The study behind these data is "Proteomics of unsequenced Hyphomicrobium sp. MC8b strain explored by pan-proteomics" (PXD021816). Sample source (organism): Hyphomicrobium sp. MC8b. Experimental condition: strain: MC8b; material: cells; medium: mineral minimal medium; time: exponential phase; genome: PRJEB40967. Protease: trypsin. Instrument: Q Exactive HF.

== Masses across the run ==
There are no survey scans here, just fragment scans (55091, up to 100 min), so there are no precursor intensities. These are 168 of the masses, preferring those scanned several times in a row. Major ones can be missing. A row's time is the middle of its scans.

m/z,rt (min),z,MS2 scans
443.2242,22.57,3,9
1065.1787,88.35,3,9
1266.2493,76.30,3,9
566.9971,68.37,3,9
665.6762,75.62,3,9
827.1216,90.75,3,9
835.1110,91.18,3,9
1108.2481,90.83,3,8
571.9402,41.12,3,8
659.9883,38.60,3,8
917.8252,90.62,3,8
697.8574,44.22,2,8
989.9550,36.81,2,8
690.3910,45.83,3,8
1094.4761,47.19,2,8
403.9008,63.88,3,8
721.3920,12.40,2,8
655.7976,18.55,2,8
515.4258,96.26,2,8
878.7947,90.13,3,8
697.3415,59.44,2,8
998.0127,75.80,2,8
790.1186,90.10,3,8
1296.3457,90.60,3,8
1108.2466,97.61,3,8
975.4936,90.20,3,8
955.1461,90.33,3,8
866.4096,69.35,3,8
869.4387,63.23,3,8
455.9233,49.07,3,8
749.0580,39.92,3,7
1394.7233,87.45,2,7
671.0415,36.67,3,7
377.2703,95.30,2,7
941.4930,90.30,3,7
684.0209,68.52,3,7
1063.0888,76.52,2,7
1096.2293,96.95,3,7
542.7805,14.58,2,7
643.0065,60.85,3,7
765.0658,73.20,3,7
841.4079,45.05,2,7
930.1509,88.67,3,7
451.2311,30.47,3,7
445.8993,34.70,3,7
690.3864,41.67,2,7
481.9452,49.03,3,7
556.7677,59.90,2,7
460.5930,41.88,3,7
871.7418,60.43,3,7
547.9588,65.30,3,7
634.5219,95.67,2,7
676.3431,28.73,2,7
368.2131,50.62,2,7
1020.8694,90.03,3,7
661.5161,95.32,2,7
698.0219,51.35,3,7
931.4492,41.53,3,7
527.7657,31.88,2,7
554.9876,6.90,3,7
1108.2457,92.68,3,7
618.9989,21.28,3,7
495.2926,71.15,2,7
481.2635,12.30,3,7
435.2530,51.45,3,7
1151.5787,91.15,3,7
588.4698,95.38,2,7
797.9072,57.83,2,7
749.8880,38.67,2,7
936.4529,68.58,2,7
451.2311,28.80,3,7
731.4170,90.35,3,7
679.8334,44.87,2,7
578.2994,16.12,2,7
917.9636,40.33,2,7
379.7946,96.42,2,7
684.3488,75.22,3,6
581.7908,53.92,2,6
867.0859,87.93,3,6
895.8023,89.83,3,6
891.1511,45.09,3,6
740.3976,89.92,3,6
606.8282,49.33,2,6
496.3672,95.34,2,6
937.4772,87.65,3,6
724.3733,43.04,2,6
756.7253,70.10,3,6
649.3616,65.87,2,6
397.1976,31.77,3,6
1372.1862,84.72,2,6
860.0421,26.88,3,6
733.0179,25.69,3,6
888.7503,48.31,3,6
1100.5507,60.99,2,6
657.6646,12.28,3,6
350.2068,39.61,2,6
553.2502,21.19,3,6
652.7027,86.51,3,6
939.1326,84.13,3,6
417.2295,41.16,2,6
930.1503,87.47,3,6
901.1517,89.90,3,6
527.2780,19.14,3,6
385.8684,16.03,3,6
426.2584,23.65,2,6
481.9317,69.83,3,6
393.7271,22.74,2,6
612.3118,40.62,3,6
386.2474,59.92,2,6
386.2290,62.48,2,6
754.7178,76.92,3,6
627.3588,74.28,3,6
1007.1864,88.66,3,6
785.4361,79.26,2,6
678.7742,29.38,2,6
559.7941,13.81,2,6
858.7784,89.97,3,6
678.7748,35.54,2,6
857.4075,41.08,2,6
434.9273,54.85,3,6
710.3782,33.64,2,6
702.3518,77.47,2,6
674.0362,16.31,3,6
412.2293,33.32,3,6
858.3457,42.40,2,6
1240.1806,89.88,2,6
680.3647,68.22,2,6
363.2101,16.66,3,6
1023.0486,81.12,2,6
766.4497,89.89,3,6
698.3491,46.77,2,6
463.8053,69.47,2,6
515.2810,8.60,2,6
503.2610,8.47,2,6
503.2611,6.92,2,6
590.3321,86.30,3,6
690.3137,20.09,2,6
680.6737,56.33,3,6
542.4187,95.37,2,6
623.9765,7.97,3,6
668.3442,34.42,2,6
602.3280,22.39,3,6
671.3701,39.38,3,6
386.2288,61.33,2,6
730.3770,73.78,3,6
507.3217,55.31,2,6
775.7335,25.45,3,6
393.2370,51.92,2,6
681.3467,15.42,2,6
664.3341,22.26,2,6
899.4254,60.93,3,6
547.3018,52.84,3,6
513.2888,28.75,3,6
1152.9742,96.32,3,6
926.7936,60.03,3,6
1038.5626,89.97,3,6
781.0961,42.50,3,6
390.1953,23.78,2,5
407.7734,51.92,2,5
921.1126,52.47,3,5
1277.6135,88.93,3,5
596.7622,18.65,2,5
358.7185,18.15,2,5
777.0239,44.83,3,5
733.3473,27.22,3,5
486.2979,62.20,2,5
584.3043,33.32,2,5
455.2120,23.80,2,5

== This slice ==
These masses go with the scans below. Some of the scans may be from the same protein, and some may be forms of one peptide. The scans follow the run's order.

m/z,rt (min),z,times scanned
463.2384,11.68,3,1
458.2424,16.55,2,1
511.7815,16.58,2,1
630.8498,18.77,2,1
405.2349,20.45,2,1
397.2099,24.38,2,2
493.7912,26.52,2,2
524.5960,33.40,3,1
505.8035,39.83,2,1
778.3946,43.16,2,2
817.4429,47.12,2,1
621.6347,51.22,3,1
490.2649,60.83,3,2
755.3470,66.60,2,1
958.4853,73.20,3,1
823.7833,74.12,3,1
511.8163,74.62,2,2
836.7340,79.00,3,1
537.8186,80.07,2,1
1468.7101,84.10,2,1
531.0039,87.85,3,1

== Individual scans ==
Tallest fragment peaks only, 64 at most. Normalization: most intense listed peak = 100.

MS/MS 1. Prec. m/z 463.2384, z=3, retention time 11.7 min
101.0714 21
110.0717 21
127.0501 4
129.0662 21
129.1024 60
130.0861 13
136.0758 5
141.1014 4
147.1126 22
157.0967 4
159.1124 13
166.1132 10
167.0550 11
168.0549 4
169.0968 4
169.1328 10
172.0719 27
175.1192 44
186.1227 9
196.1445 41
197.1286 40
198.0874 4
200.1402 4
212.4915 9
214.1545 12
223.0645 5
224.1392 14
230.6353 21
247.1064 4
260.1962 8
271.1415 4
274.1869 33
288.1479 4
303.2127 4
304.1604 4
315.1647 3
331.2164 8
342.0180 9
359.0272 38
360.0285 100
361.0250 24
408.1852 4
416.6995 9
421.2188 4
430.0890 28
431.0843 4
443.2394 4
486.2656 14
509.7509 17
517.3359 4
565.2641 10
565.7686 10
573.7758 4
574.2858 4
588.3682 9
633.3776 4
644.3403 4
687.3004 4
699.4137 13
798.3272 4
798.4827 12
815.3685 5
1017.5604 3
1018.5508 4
Putative IDs:
  QIQSVQEDERR (highly likely)
Ions assigned: {"y1": 175.1192, "y2": 331.2164, "y2^2+": 166.1132, "y3^2+": 230.6353, "y4^2+": 288.1479, "y6^2+": 416.6995, "y8^2+": 509.7509, "y9^2+": 573.7758, "y3-17": 443.2394, "y5-17": 687.3004, "y6-17": 815.3685, "y6-17^2+": 408.1852, "y9-17^2+": 565.2641, "b2-18": 224.1392, "a1": 101.0714, "a2": 214.1545, "internal-QSV": 315.1647, "y9-17^2+ isotope": 565.7686}

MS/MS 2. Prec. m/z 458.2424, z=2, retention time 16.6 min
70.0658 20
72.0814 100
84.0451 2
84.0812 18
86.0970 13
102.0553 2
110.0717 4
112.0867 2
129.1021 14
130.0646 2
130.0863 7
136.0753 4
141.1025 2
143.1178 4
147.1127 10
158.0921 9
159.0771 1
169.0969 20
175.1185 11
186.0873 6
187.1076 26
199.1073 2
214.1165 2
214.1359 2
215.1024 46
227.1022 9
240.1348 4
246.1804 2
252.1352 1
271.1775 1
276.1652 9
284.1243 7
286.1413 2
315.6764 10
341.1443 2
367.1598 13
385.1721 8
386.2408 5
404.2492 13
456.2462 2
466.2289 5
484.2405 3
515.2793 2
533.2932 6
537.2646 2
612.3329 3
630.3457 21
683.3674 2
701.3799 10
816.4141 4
Putative IDs:
  VDAPEGTVK (almost certain)
Ions assigned: {"y1": 147.1127, "y2": 246.1804, "y4": 404.2492, "y5": 533.2932, "y6": 630.3457, "y6^2+": 315.6764, "y7": 701.3799, "y8": 816.4141, "b2": 215.1024, "b3": 286.1413, "y1-18": 129.1021, "y1-17": 130.0863, "y4-18": 386.2408, "y5-18": 515.2793, "y6-18": 612.3329, "y7-18": 683.3674, "a2": 187.1076, "internal-AP-28": 141.1025, "internal-GT": 159.0771, "internal-AP": 169.0969, "internal-PE-28": 199.1073, "internal-PE": 227.1022, "internal-DAP": 284.1243, "internal-PEGT": 385.1721, "internal-PEGTV": 484.2405, "imm P": 70.0658, "imm V": 72.0814, "imm E-18": 84.0451, "imm K-17": 84.0812, "imm E": 102.0553}

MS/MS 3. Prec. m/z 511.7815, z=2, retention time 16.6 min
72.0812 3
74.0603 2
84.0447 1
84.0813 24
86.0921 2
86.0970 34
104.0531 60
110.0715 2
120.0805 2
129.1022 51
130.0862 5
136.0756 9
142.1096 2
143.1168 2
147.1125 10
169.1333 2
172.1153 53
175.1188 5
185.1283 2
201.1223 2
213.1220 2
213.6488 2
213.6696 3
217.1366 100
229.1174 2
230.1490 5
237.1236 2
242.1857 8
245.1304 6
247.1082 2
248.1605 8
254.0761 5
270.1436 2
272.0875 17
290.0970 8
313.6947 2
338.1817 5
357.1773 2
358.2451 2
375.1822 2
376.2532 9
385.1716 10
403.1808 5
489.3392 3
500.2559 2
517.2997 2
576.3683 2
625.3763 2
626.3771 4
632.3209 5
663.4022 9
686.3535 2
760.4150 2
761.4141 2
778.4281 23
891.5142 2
Putative IDs:
  MIDSSLKTK (almost certain)
Ions assigned: {"y1": 147.1125, "y2": 248.1605, "y3": 376.2532, "y4": 489.3392, "y5": 576.3683, "y6": 663.4022, "y7": 778.4281, "y8": 891.5142, "b2": 245.1304, "y1-18": 129.1022, "y1-17": 130.0862, "y2-18": 230.1490, "y3-18": 358.2451, "y7-18": 760.4150, "a2": 217.1366, "internal-SL": 201.1223, "internal-ID": 229.1174, "internal-LK": 242.1857, "internal-DSS-18": 272.0875, "internal-DSS": 290.0970, "internal-IDSS": 403.1808, "imm T": 74.0603, "imm K-17": 84.0813, "imm L/I": 86.0970, "imm M": 104.0531}

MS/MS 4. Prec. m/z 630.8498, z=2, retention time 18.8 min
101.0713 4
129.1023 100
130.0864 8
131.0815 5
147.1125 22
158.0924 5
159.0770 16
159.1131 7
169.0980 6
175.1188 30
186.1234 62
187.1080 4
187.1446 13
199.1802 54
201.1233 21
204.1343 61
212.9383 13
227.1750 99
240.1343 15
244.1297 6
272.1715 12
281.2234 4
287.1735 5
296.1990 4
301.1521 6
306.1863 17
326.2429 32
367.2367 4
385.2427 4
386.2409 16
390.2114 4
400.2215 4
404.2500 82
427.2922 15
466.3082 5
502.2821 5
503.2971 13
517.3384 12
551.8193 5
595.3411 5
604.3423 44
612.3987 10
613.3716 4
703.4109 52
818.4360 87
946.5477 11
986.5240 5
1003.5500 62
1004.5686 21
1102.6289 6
Putative IDs:
  ASVGKDVTLQSR (almost certain)
Ions assigned: {"y1": 175.1188, "y3": 390.2114, "y4": 503.2971, "y5": 604.3423, "y6": 703.4109, "y7": 818.4360, "y8": 946.5477, "y9": 1003.5500, "y9^2+": 502.2821, "y10": 1102.6289, "y10^2+": 551.8193, "y11^2+": 595.3411, "b2": 159.0770, "y1-17": 158.0924, "y9-17": 986.5240, "b3-18": 240.1343, "a2": 131.0815, "internal-SVG": 244.1297, "internal-GKD": 301.1521, "internal-VGKD": 400.2215, "imm Q": 101.0713}

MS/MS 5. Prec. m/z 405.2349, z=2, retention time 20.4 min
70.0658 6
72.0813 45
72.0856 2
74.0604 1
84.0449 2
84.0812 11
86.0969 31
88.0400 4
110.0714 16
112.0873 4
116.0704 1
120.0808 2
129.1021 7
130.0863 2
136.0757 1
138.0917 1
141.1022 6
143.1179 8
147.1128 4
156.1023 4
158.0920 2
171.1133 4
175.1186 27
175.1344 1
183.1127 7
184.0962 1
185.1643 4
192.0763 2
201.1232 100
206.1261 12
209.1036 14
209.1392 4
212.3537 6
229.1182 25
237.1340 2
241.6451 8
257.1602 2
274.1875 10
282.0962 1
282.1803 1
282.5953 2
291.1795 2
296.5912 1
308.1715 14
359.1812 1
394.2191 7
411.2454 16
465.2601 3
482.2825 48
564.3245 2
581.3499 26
Putative IDs:
  DLVAHVR (almost certain)
Ions assigned: {"y1": 175.1186, "y2": 274.1875, "y3": 411.2454, "y4": 482.2825, "y4^2+": 241.6451, "y5": 581.3499, "y5^2+": 291.1795, "b2": 229.1182, "y1-17": 158.0920, "y2-17": 257.1602, "y3-17": 394.2191, "y4-17": 465.2601, "y5-17": 564.3245, "a1": 88.0400, "a2": 201.1232, "internal-VA-28": 143.1179, "internal-VA": 171.1133, "internal-AH": 209.1036, "internal-HV-28": 209.1392, "internal-HV": 237.1340, "internal-VAH": 308.1715, "imm V": 72.0813, "imm L/I": 86.0969, "imm H": 110.0714, "imm R-17": 112.0873}

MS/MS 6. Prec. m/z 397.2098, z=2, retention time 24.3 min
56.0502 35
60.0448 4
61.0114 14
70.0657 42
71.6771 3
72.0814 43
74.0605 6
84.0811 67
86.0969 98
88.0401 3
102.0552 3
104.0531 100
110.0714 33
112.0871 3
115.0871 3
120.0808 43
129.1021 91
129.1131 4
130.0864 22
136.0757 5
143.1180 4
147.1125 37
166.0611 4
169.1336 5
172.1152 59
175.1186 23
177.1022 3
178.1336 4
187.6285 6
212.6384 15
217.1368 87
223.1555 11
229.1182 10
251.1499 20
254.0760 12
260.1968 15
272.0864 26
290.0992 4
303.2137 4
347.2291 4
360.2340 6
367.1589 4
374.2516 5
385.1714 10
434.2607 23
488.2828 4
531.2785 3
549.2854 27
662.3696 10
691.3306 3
Against scan 3, this peptide measures about 229.14 Da lighter. Recurring here: scan 3's y1. Shifted by that mass: that scan's y4 to 260.1968 (y2 here), y5 to 347.2291 (y3 here), y6 to 434.2607 (y4 here), y7 to 549.2854 (y5 here), y8 to 662.3696 (y6 here).
Putative IDs:
  MIDSSLK (almost certain)
Ions assigned: {"y1": 147.1125, "y2": 260.1968, "y3": 347.2291, "y4": 434.2607, "y5": 549.2854, "y6": 662.3696, "y1-18": 129.1021, "y1-17": 130.0864, "y5-18": 531.2785, "a2": 217.1368, "internal-DSS-18": 272.0864, "internal-DSS": 290.0992, "imm S": 60.0448, "imm K-17": 84.0811, "imm L/I": 86.0969, "imm D": 88.0401, "imm M": 104.0531}

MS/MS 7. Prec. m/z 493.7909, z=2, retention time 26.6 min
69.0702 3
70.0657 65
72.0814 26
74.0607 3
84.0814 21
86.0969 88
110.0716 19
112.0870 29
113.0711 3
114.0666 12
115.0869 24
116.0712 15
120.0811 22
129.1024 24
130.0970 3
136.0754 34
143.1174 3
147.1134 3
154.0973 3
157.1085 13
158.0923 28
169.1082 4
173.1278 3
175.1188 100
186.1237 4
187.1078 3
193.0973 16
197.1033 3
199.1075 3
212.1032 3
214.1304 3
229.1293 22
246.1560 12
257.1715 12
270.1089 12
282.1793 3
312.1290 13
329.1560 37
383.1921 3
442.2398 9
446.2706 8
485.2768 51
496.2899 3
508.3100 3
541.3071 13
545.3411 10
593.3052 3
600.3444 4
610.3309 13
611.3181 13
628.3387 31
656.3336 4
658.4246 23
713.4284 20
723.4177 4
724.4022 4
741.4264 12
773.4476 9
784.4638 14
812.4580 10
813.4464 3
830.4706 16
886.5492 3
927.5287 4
Putative IDs:
  RGDLLEKR (almost certain)
Ions assigned: {"y1": 175.1188, "y4": 545.3411, "y5": 658.4246, "y6": 773.4476, "y7": 830.4706, "b2": 214.1304, "b3": 329.1560, "b4": 442.2398, "b7": 812.4580, "y1-18": 157.1085, "y1-17": 158.0923, "y7-17": 813.4464, "b2-17": 197.1033, "b3-17": 312.1290, "a7": 784.4638, "parent-17^2+": 485.2768, "imm K-17": 84.0814, "imm L/I": 86.0969, "imm R-17": 112.0870}

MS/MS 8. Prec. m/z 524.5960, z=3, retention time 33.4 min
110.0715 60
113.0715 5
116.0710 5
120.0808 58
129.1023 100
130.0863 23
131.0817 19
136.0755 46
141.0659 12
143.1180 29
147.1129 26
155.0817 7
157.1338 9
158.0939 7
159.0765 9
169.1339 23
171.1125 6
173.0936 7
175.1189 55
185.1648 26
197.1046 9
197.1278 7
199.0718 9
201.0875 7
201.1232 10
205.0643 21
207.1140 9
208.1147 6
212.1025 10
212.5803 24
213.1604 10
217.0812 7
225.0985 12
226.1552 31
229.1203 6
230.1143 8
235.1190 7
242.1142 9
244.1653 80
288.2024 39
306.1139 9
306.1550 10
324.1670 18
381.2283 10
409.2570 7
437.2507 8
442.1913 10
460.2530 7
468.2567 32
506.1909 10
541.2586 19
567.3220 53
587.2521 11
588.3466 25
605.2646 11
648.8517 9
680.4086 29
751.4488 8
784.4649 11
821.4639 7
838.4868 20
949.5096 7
Putative IDs:
  M[Oxidation]GTAEVESALVSHPK (almost certain)
Ions assigned: {"y1": 147.1129, "y2": 244.1653, "y3": 381.2283, "y4": 468.2567, "y5": 567.3220, "y6": 680.4086, "y7": 751.4488, "y8": 838.4868, "b2": 205.0643, "b3": 306.1139, "b5": 506.1909, "b6": 605.2646, "y1-18": 129.1023, "y1-17": 130.0863, "y2-18": 226.1552, "y8-17": 821.4639, "y9-18": 949.5096, "b2-64": 141.0659, "b3-64": 242.1142, "b5-64": 442.1913, "b6-64": 541.2586, "b6-18": 587.2521, "internal-GTA-18": 212.1025, "internal-GTA": 230.1143, "internal-VSH-18": 306.1550, "internal-VSH": 324.1670, "internal-LVSH": 437.2507, "imm H": 110.0715}

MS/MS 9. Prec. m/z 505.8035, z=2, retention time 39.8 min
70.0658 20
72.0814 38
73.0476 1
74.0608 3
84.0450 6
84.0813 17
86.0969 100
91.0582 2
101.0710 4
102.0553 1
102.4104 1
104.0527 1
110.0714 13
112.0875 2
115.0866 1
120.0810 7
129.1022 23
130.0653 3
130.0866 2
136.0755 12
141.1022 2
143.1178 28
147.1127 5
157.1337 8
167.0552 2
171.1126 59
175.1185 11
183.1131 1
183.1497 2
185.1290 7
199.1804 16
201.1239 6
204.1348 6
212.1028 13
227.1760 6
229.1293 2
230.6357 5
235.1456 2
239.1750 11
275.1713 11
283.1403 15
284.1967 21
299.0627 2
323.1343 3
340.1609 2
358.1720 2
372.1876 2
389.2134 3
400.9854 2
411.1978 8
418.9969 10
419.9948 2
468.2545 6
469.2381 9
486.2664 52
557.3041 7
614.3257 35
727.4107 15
Putative IDs:
  VALLGAPNAGK (almost certain)
Ions assigned: {"y1": 147.1127, "y2": 204.1348, "y3": 275.1713, "y4": 389.2134, "y5": 486.2664, "y6": 557.3041, "y7": 614.3257, "y8": 727.4107, "b2": 171.1126, "b3": 284.1967, "y1-18": 129.1022, "y1-17": 130.0866, "y4-17": 372.1876, "y5-17": 469.2381, "a2": 143.1178, "internal-AL-28": 157.1337, "internal-AL": 185.1290, "internal-LL-28": 199.1804, "internal-PN": 212.1028, "internal-LL": 227.1760, "internal-APN": 283.1403, "internal-GAPN": 340.1609, "imm P": 70.0658, "imm V": 72.0814, "imm K-17": 84.0813, "imm L/I": 86.0969}

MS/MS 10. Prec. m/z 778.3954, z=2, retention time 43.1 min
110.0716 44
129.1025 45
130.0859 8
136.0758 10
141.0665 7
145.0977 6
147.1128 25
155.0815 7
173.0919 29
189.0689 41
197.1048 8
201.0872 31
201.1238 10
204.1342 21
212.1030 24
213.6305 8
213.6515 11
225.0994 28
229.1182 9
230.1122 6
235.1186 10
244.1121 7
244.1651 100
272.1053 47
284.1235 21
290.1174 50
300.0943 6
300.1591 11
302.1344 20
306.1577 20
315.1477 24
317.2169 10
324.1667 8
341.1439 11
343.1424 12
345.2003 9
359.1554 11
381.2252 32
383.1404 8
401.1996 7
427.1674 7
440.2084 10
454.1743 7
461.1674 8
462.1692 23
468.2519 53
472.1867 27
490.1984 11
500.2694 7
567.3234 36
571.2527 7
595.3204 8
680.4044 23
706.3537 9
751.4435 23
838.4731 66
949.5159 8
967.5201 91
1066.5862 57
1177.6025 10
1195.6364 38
Compared with scan 8, this peptide measures about 15.99 Da lighter. Shared peaks include scan 8's y1, y2, y3, y4, y5, y6, y7 and y8. Shifted by that mass: that scan's b2 to 189.0689, b3 to 290.1174, b5 to 490.1984.
Putative IDs:
  MGTAEVESALVSHPK (almost certain)
Ions assigned: {"y1": 147.1128, "y2": 244.1651, "y3": 381.2252, "y4": 468.2519, "y5": 567.3234, "y6": 680.4044, "y7": 751.4435, "y8": 838.4731, "y9": 967.5201, "y10": 1066.5862, "y11": 1195.6364, "b2": 189.0689, "b3": 290.1174, "b5": 490.1984, "y1-18": 129.1025, "y1-17": 130.0859, "y9-18": 949.5159, "y11-18": 1177.6025, "b3-18": 272.1053, "b4-18": 343.1424, "b5-18": 472.1867, "b6-18": 571.2527, "internal-TA-28": 145.0977, "internal-TA-18": 155.0815, "internal-TA": 173.0919, "internal-SH-28": 197.1048, "internal-AE": 201.0872, "internal-EV-28": 201.1238, "internal-GTA-18": 212.1030, "internal-SH": 225.0994, "internal-EV": 229.1182, "internal-GTA": 230.1122, "internal-HP": 235.1186, "internal-TAE-18": 284.1235, "internal-TAE": 302.1344, "internal-VSH-18": 306.1577, "internal-VSH": 324.1667, "internal-GTAE": 359.1554, "internal-TAEV": 401.1996, "imm H": 110.0716}

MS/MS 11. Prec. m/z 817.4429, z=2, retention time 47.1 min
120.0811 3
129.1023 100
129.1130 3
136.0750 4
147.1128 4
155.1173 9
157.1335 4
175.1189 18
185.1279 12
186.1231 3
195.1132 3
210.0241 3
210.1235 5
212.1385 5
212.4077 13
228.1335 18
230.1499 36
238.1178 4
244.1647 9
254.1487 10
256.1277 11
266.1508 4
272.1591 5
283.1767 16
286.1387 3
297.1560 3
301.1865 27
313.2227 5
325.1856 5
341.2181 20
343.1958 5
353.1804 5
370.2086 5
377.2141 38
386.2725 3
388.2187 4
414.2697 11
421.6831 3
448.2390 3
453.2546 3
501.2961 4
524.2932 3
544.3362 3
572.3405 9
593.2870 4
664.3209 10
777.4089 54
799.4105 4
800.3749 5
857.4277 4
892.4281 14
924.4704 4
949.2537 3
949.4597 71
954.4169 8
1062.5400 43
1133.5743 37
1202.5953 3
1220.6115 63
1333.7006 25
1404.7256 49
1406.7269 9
Putative IDs: no confident match

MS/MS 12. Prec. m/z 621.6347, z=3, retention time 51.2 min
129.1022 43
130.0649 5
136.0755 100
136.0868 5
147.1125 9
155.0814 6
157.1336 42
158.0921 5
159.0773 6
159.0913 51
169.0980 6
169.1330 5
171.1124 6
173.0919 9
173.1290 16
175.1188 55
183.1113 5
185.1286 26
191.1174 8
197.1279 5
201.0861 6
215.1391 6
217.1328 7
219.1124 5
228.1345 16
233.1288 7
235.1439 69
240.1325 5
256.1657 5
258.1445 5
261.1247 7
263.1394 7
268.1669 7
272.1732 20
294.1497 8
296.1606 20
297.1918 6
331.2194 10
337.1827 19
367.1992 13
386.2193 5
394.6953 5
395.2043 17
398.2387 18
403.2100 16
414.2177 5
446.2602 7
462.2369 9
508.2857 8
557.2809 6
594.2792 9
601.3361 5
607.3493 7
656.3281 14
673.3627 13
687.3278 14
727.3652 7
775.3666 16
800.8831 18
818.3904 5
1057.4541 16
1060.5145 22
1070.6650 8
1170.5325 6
Putative IDs:
  YVAGVWLGNDDNRPMR (highly likely)
Ions assigned: {"y1": 175.1188, "y3": 403.2100, "y5": 673.3627, "y5^2+": 337.1827, "y6^2+": 394.6953, "y10^2+": 594.2792, "y11^2+": 687.3278, "y14^2+": 800.8831, "b2": 263.1394, "y1-17": 158.0921, "y5-17": 656.3281, "y9-17": 1057.4541, "y10-17": 1170.5325, "a2": 235.1439, "internal-VA": 171.1124, "internal-VAG": 228.1345, "imm Y": 136.0755, "imm W": 159.0913}

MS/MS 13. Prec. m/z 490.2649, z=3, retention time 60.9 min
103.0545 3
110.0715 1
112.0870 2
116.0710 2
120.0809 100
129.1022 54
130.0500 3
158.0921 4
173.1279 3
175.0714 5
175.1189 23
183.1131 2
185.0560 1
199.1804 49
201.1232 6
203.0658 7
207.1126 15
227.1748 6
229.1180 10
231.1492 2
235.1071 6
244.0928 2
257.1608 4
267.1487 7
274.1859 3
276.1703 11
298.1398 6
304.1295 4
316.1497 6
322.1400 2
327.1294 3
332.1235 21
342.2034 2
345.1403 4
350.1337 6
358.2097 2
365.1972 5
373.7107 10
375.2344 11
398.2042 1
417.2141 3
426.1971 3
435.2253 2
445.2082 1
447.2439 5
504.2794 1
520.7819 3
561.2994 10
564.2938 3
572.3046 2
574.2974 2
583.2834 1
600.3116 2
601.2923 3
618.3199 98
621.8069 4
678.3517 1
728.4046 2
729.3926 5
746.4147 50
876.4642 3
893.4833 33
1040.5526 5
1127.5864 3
Putative IDs:
  LLDSFFKGGETVR (almost certain)
Ions assigned: {"y1": 175.1189, "y2": 274.1859, "y3": 375.2344, "y4": 504.2794, "y5": 561.2994, "y6": 618.3199, "y7": 746.4147, "y7^2+": 373.7107, "y8": 893.4833, "y8^2+": 447.2439, "y9": 1040.5526, "y9^2+": 520.7819, "y10": 1127.5864, "y10^2+": 564.2938, "y11^2+": 621.8069, "y12^2+": 678.3517, "b2": 227.1748, "b3": 342.2034, "y1-17": 158.0921, "y2-17": 257.1608, "y3-17": 358.2097, "y6-18": 600.3116, "y6-17": 601.2923, "y7-18": 728.4046, "y7-17": 729.3926, "y7-17^2+": 365.1972, "y8-17": 876.4642, "a2": 199.1804, "internal-TV-28": 173.1279, "internal-DS-28": 175.0714, "internal-TV-18": 183.1131, "internal-DS-18": 185.0560, "internal-TV": 201.1232, "internal-DS": 203.0658, "internal-SF-28": 207.1126, "internal-LD": 229.1180, "internal-SF": 235.1071, "internal-GGE": 244.0928, "internal-FK": 276.1703, "internal-LDS-18": 298.1398, "internal-LDS": 316.1497, "internal-DSF-18": 332.1235, "internal-GGET": 345.1403, "internal-DSF": 350.1337, "imm R-17": 112.0870, "imm F": 120.0809}

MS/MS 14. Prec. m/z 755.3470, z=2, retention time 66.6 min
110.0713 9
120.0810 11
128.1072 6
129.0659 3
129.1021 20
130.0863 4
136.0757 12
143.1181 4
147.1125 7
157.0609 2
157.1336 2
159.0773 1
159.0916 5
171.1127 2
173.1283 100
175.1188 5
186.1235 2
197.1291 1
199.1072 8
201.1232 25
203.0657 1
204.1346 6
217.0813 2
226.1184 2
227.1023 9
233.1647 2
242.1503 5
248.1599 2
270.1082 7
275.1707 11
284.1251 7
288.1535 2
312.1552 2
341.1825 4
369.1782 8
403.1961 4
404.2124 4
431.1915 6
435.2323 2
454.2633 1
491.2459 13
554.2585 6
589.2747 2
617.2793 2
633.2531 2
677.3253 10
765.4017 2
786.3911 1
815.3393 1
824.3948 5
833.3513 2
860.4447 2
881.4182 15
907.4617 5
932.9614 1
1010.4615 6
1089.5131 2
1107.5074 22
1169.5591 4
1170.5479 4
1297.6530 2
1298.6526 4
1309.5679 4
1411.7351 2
Putative IDs: unassigned

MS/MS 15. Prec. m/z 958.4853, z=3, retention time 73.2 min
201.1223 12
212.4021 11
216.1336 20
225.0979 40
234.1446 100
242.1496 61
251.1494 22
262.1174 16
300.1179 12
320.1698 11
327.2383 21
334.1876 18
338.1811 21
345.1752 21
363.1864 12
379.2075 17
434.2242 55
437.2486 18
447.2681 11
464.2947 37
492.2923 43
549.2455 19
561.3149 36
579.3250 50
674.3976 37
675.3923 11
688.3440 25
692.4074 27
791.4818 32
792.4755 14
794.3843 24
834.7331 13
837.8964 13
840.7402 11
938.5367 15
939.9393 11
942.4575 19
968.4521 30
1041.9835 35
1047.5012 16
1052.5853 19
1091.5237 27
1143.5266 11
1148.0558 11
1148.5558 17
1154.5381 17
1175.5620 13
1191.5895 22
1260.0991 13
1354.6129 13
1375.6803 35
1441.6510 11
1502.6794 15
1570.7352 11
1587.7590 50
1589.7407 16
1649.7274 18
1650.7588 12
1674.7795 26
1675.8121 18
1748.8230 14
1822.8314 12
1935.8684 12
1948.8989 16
Putative IDs: unknown

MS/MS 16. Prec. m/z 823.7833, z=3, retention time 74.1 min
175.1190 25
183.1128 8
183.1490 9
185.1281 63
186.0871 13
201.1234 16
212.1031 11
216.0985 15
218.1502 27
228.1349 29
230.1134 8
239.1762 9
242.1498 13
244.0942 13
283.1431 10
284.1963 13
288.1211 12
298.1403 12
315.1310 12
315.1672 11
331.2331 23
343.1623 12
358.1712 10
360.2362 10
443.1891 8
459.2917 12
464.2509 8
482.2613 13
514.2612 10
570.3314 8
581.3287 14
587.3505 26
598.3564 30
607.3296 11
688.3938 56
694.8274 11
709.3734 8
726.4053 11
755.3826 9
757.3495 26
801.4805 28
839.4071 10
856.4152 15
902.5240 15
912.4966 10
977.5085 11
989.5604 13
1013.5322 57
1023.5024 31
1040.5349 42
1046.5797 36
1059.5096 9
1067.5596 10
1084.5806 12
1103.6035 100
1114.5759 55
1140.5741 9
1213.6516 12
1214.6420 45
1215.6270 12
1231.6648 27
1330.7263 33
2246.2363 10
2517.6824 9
Putative IDs:
  ALVTNVQANEVVQGGSTLTQQLAK (almost certain)
Ions assigned: {"y2": 218.1502, "y3": 331.2331, "y4": 459.2917, "y5": 587.3505, "y6": 688.3938, "y7": 801.4805, "y8": 902.5240, "y9": 989.5604, "y10": 1046.5797, "y11": 1103.6035, "y12": 1231.6648, "y13": 1330.7263, "b2": 185.1281, "b3": 284.1963, "b6": 598.3564, "b10": 1040.5349, "y2-17": 201.1234, "y12-18": 1213.6516, "y12-17": 1214.6420, "y12-18^2+": 607.3296, "y19-17^2+": 977.5085, "b5-17": 482.2613, "b6-17": 581.3287, "b10-17": 1023.5024, "internal-AN": 186.0871, "internal-TQ-18": 212.1031, "internal-TN": 216.0985, "internal-VQ": 228.1349, "internal-TQ": 230.1134, "internal-QL": 242.1498, "internal-NE": 244.0942, "internal-ANE": 315.1310, "internal-VTN": 315.1672, "internal-NEV": 343.1623, "internal-TQQ": 358.1712, "internal-QANE": 443.1891}

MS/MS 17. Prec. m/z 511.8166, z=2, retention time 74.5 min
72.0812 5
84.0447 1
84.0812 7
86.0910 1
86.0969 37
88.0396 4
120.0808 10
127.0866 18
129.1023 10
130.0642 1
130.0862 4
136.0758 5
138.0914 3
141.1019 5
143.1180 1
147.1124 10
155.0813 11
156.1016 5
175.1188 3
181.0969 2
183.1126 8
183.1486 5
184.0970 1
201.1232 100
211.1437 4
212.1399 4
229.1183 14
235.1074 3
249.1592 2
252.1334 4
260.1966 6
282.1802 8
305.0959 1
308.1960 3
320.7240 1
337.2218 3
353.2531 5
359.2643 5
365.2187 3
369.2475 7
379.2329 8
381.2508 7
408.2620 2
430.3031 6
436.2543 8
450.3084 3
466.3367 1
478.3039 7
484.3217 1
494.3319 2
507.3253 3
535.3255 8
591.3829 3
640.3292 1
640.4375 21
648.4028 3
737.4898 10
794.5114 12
Putative IDs:
  DLGPPLAVLK (almost certain)
Ions assigned: {"y1": 147.1124, "y2": 260.1966, "y3": 359.2643, "y4": 430.3031, "y6": 640.4375, "y6^2+": 320.7240, "y7": 737.4898, "y7^2+": 369.2475, "y8": 794.5114, "b2": 229.1183, "y1-18": 129.1023, "y1-17": 130.0862, "a1": 88.0396, "a2": 201.1232, "internal-GP-28": 127.0866, "internal-GP": 155.0813, "internal-PL-28": 183.1486, "internal-PL": 211.1437, "internal-GPP": 252.1334, "internal-PLA": 282.1802, "internal-PPL": 308.1960, "internal-LGPP": 365.2187, "internal-PPLA": 379.2329, "internal-PLAV": 381.2508, "internal-PPLAV": 478.3039, "internal-PLAVL": 494.3319, "internal-PPLAVL": 591.3829, "imm V": 72.0812, "imm K-17": 84.0812, "imm L/I": 86.0969}

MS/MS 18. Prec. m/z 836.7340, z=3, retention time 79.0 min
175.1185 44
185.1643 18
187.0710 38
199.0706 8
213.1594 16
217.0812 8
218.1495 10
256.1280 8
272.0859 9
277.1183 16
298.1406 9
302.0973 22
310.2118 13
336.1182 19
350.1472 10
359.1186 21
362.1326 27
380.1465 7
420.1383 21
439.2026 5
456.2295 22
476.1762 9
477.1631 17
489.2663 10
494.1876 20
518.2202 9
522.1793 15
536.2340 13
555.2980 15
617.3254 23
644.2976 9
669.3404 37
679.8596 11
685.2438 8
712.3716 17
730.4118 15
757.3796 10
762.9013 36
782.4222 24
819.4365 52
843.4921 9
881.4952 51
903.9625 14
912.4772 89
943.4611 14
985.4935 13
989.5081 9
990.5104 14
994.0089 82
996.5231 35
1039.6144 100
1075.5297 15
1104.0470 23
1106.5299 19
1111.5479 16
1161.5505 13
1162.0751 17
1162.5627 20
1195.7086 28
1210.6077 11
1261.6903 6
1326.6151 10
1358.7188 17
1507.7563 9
Putative IDs:
  DADGYYWITGRVDDVINVSGHR (almost certain)
Ions assigned: {"y1": 175.1185, "y4": 456.2295, "y5": 555.2980, "y6": 669.3404, "y7": 782.4222, "y8": 881.4952, "y9": 996.5231, "y10": 1111.5479, "y11": 1210.6077, "y13^2+": 712.3716, "y14^2+": 762.9013, "y15^2+": 819.4365, "y16^2+": 912.4772, "y17^2+": 994.0089, "y18^2+": 1075.5297, "y19^2+": 1104.0470, "b2": 187.0710, "b3": 302.0973, "b4": 359.1186, "b5": 522.1793, "b6": 685.2438, "y4-17": 439.2026, "y14-17": 1507.7563, "y16-17^2+": 903.9625, "y17-17^2+": 985.4935, "a5": 494.1876, "internal-VI-28": 185.1643, "internal-VI": 213.1594, "internal-DGY": 336.1182, "internal-YW": 350.1472}

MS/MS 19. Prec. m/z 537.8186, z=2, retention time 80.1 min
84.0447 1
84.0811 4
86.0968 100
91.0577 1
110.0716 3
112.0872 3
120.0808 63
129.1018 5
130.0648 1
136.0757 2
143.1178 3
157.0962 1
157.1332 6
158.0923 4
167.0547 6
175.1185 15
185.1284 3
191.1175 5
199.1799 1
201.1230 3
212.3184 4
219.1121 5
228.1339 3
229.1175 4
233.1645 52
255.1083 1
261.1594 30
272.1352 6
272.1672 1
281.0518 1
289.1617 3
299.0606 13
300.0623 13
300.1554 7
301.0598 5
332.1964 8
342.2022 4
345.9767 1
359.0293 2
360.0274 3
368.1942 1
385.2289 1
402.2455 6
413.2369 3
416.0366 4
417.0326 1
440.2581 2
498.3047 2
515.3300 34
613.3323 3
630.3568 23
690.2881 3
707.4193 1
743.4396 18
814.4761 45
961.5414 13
Putative IDs: no peptide assigned

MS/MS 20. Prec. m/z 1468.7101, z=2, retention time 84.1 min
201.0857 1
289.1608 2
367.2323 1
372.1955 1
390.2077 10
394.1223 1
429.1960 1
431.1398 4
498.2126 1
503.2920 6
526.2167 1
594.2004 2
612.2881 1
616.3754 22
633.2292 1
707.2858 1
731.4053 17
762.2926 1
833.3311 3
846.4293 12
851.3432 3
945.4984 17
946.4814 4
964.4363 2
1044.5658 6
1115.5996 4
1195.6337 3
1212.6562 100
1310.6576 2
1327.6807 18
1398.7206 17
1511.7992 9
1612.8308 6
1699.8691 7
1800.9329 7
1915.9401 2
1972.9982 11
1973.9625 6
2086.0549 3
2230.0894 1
Putative IDs:
  IAEDDFGSLGDTSTLSDPAVVDDLITNR (highly likely)
Ions assigned: {"y2": 289.1608, "y3": 390.2077, "y4": 503.2920, "y5": 616.3754, "y6": 731.4053, "y7": 846.4293, "y8": 945.4984, "y9": 1044.5658, "y10": 1115.5996, "y11": 1212.6562, "y12": 1327.6807, "b4": 429.1960, "y3-18": 372.1955, "y11-17": 1195.6337, "y12-17": 1310.6576, "b5-18": 526.2167, "internal-AE": 201.0857, "internal-PAVV": 367.2323, "internal-AEDD": 431.1398}

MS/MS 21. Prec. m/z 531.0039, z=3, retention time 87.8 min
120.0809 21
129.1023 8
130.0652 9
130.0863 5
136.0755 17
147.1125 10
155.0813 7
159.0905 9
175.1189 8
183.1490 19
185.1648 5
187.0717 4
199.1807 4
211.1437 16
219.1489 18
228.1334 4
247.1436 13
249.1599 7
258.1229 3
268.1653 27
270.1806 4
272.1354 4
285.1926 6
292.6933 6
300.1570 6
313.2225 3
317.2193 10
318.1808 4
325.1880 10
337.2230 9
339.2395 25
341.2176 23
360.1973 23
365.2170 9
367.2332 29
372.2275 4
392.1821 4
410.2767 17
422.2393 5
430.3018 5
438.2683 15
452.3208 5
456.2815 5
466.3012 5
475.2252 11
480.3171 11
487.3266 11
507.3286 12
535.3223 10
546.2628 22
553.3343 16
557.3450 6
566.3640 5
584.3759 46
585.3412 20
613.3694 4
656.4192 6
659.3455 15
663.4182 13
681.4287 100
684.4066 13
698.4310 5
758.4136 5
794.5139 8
Putative IDs:
  VFAPLGVLLPPGLGLK (about even)
  VFAPLGVLLPPGIGLK (about even)
These differ only by I and L, which have the same mass.
Ions assigned for the first candidate: {"y1": 147.1125, "y3": 317.2193, "y4": 430.3018, "y5": 487.3266, "y6": 584.3759, "y6^2+": 292.6933, "y7": 681.4287, "y7^2+": 341.2176, "y8": 794.5139, "b2": 247.1436, "b3": 318.1808, "b6": 585.3412, "b7": 684.4066, "y1-18": 129.1023, "y1-17": 130.0863, "a2": 219.1489, "a6": 557.3450, "internal-GLG": 228.1334, "internal-PLG": 268.1653, "internal-LGV": 270.1806, "internal-PGLG": 325.1880, "internal-LPPG": 365.2170, "internal-PLGV": 367.2332, "internal-PPGLG": 422.2393, "internal-PGLGL": 438.2683, "internal-PLGVL": 480.3171, "internal-PPGLGL": 535.3223, "imm F": 120.0809}

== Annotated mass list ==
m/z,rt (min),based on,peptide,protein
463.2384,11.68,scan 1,QIQSVQEDERR,-
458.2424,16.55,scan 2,VDAPEGTVK,"Invasion protein IalB, involved in pathogenesis (A0A1I7NQD5)"
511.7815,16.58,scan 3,MIDSSLKTK,atpH
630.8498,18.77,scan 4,ASVGKDVTLQSR,atpH
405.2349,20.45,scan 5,DLVAHVR,acsA
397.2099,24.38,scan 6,MIDSSLK,atpH
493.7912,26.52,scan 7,RGDLLEKR,-
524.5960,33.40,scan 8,M[Oxidation]GTAEVESALVSHPK,acsA
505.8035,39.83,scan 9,VALLGAPNAGK,-
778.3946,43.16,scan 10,MGTAEVESALVSHPK,acsA
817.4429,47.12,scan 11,unassigned,-
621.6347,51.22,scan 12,YVAGVWLGNDDNRPMR,Penicillin-binding protein 1A (A0A1I7NB73)
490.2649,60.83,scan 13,LLDSFFKGGETVR,-
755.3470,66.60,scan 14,unassigned,-
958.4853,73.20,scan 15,unassigned,-
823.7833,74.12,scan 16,ALVTNVQANEVVQGGSTLTQQLAK,Penicillin-binding protein 1A (A0A1I7NB73)
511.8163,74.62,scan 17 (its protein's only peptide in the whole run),DLGPPLAVLK,Multicopper oxidase with three cupredoxin domains (Includes cell division protein FtsP and spore coat protein CotA) (A0A1I7MVC9) (rests on one peptide)
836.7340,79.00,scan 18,DADGYYWITGRVDDVINVSGHR,a variant or close relative of acsA
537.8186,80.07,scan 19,unassigned,-
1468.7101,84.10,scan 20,IAEDDFGSLGDTSTLSDPAVVDDLITNR,acsA
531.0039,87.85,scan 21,VFAPLGVLLPPGLGLK (I or L uncertain),"Invasion protein IalB, involved in pathogenesis (A0A1I7NQD5)"

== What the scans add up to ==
- Scans 2 and 21: 2 peptides of Invasion protein IalB, involved in pathogenesis (SAMN04488557_2886, A0A1I7NQD5, Hyphomicrobium facile). These scans cover residues 52-60 and 114-129 of its 197 residues.
- Scans 3, 4 and 6: 3 peptides of ATP synthase subunit delta (atpH, N0B895, Hyphomicrobium denitrificans). These scans cover residues 138-149 and 166-174 of its 187 residues.
- Scans 5, 8, 10, 18 and 20: 4 peptides of Acetyl-coenzyme A synthetase (acsA, A0A1I7NTU4, Hyphomicrobium facile) or of its close relatives.
- Scans 12 and 16: 2 peptides of Penicillin-binding protein 1A (SAMN04488557_1438, A0A1I7NB73, Hyphomicrobium facile). These scans cover residues 155-178 and 603-618 of its 785 residues.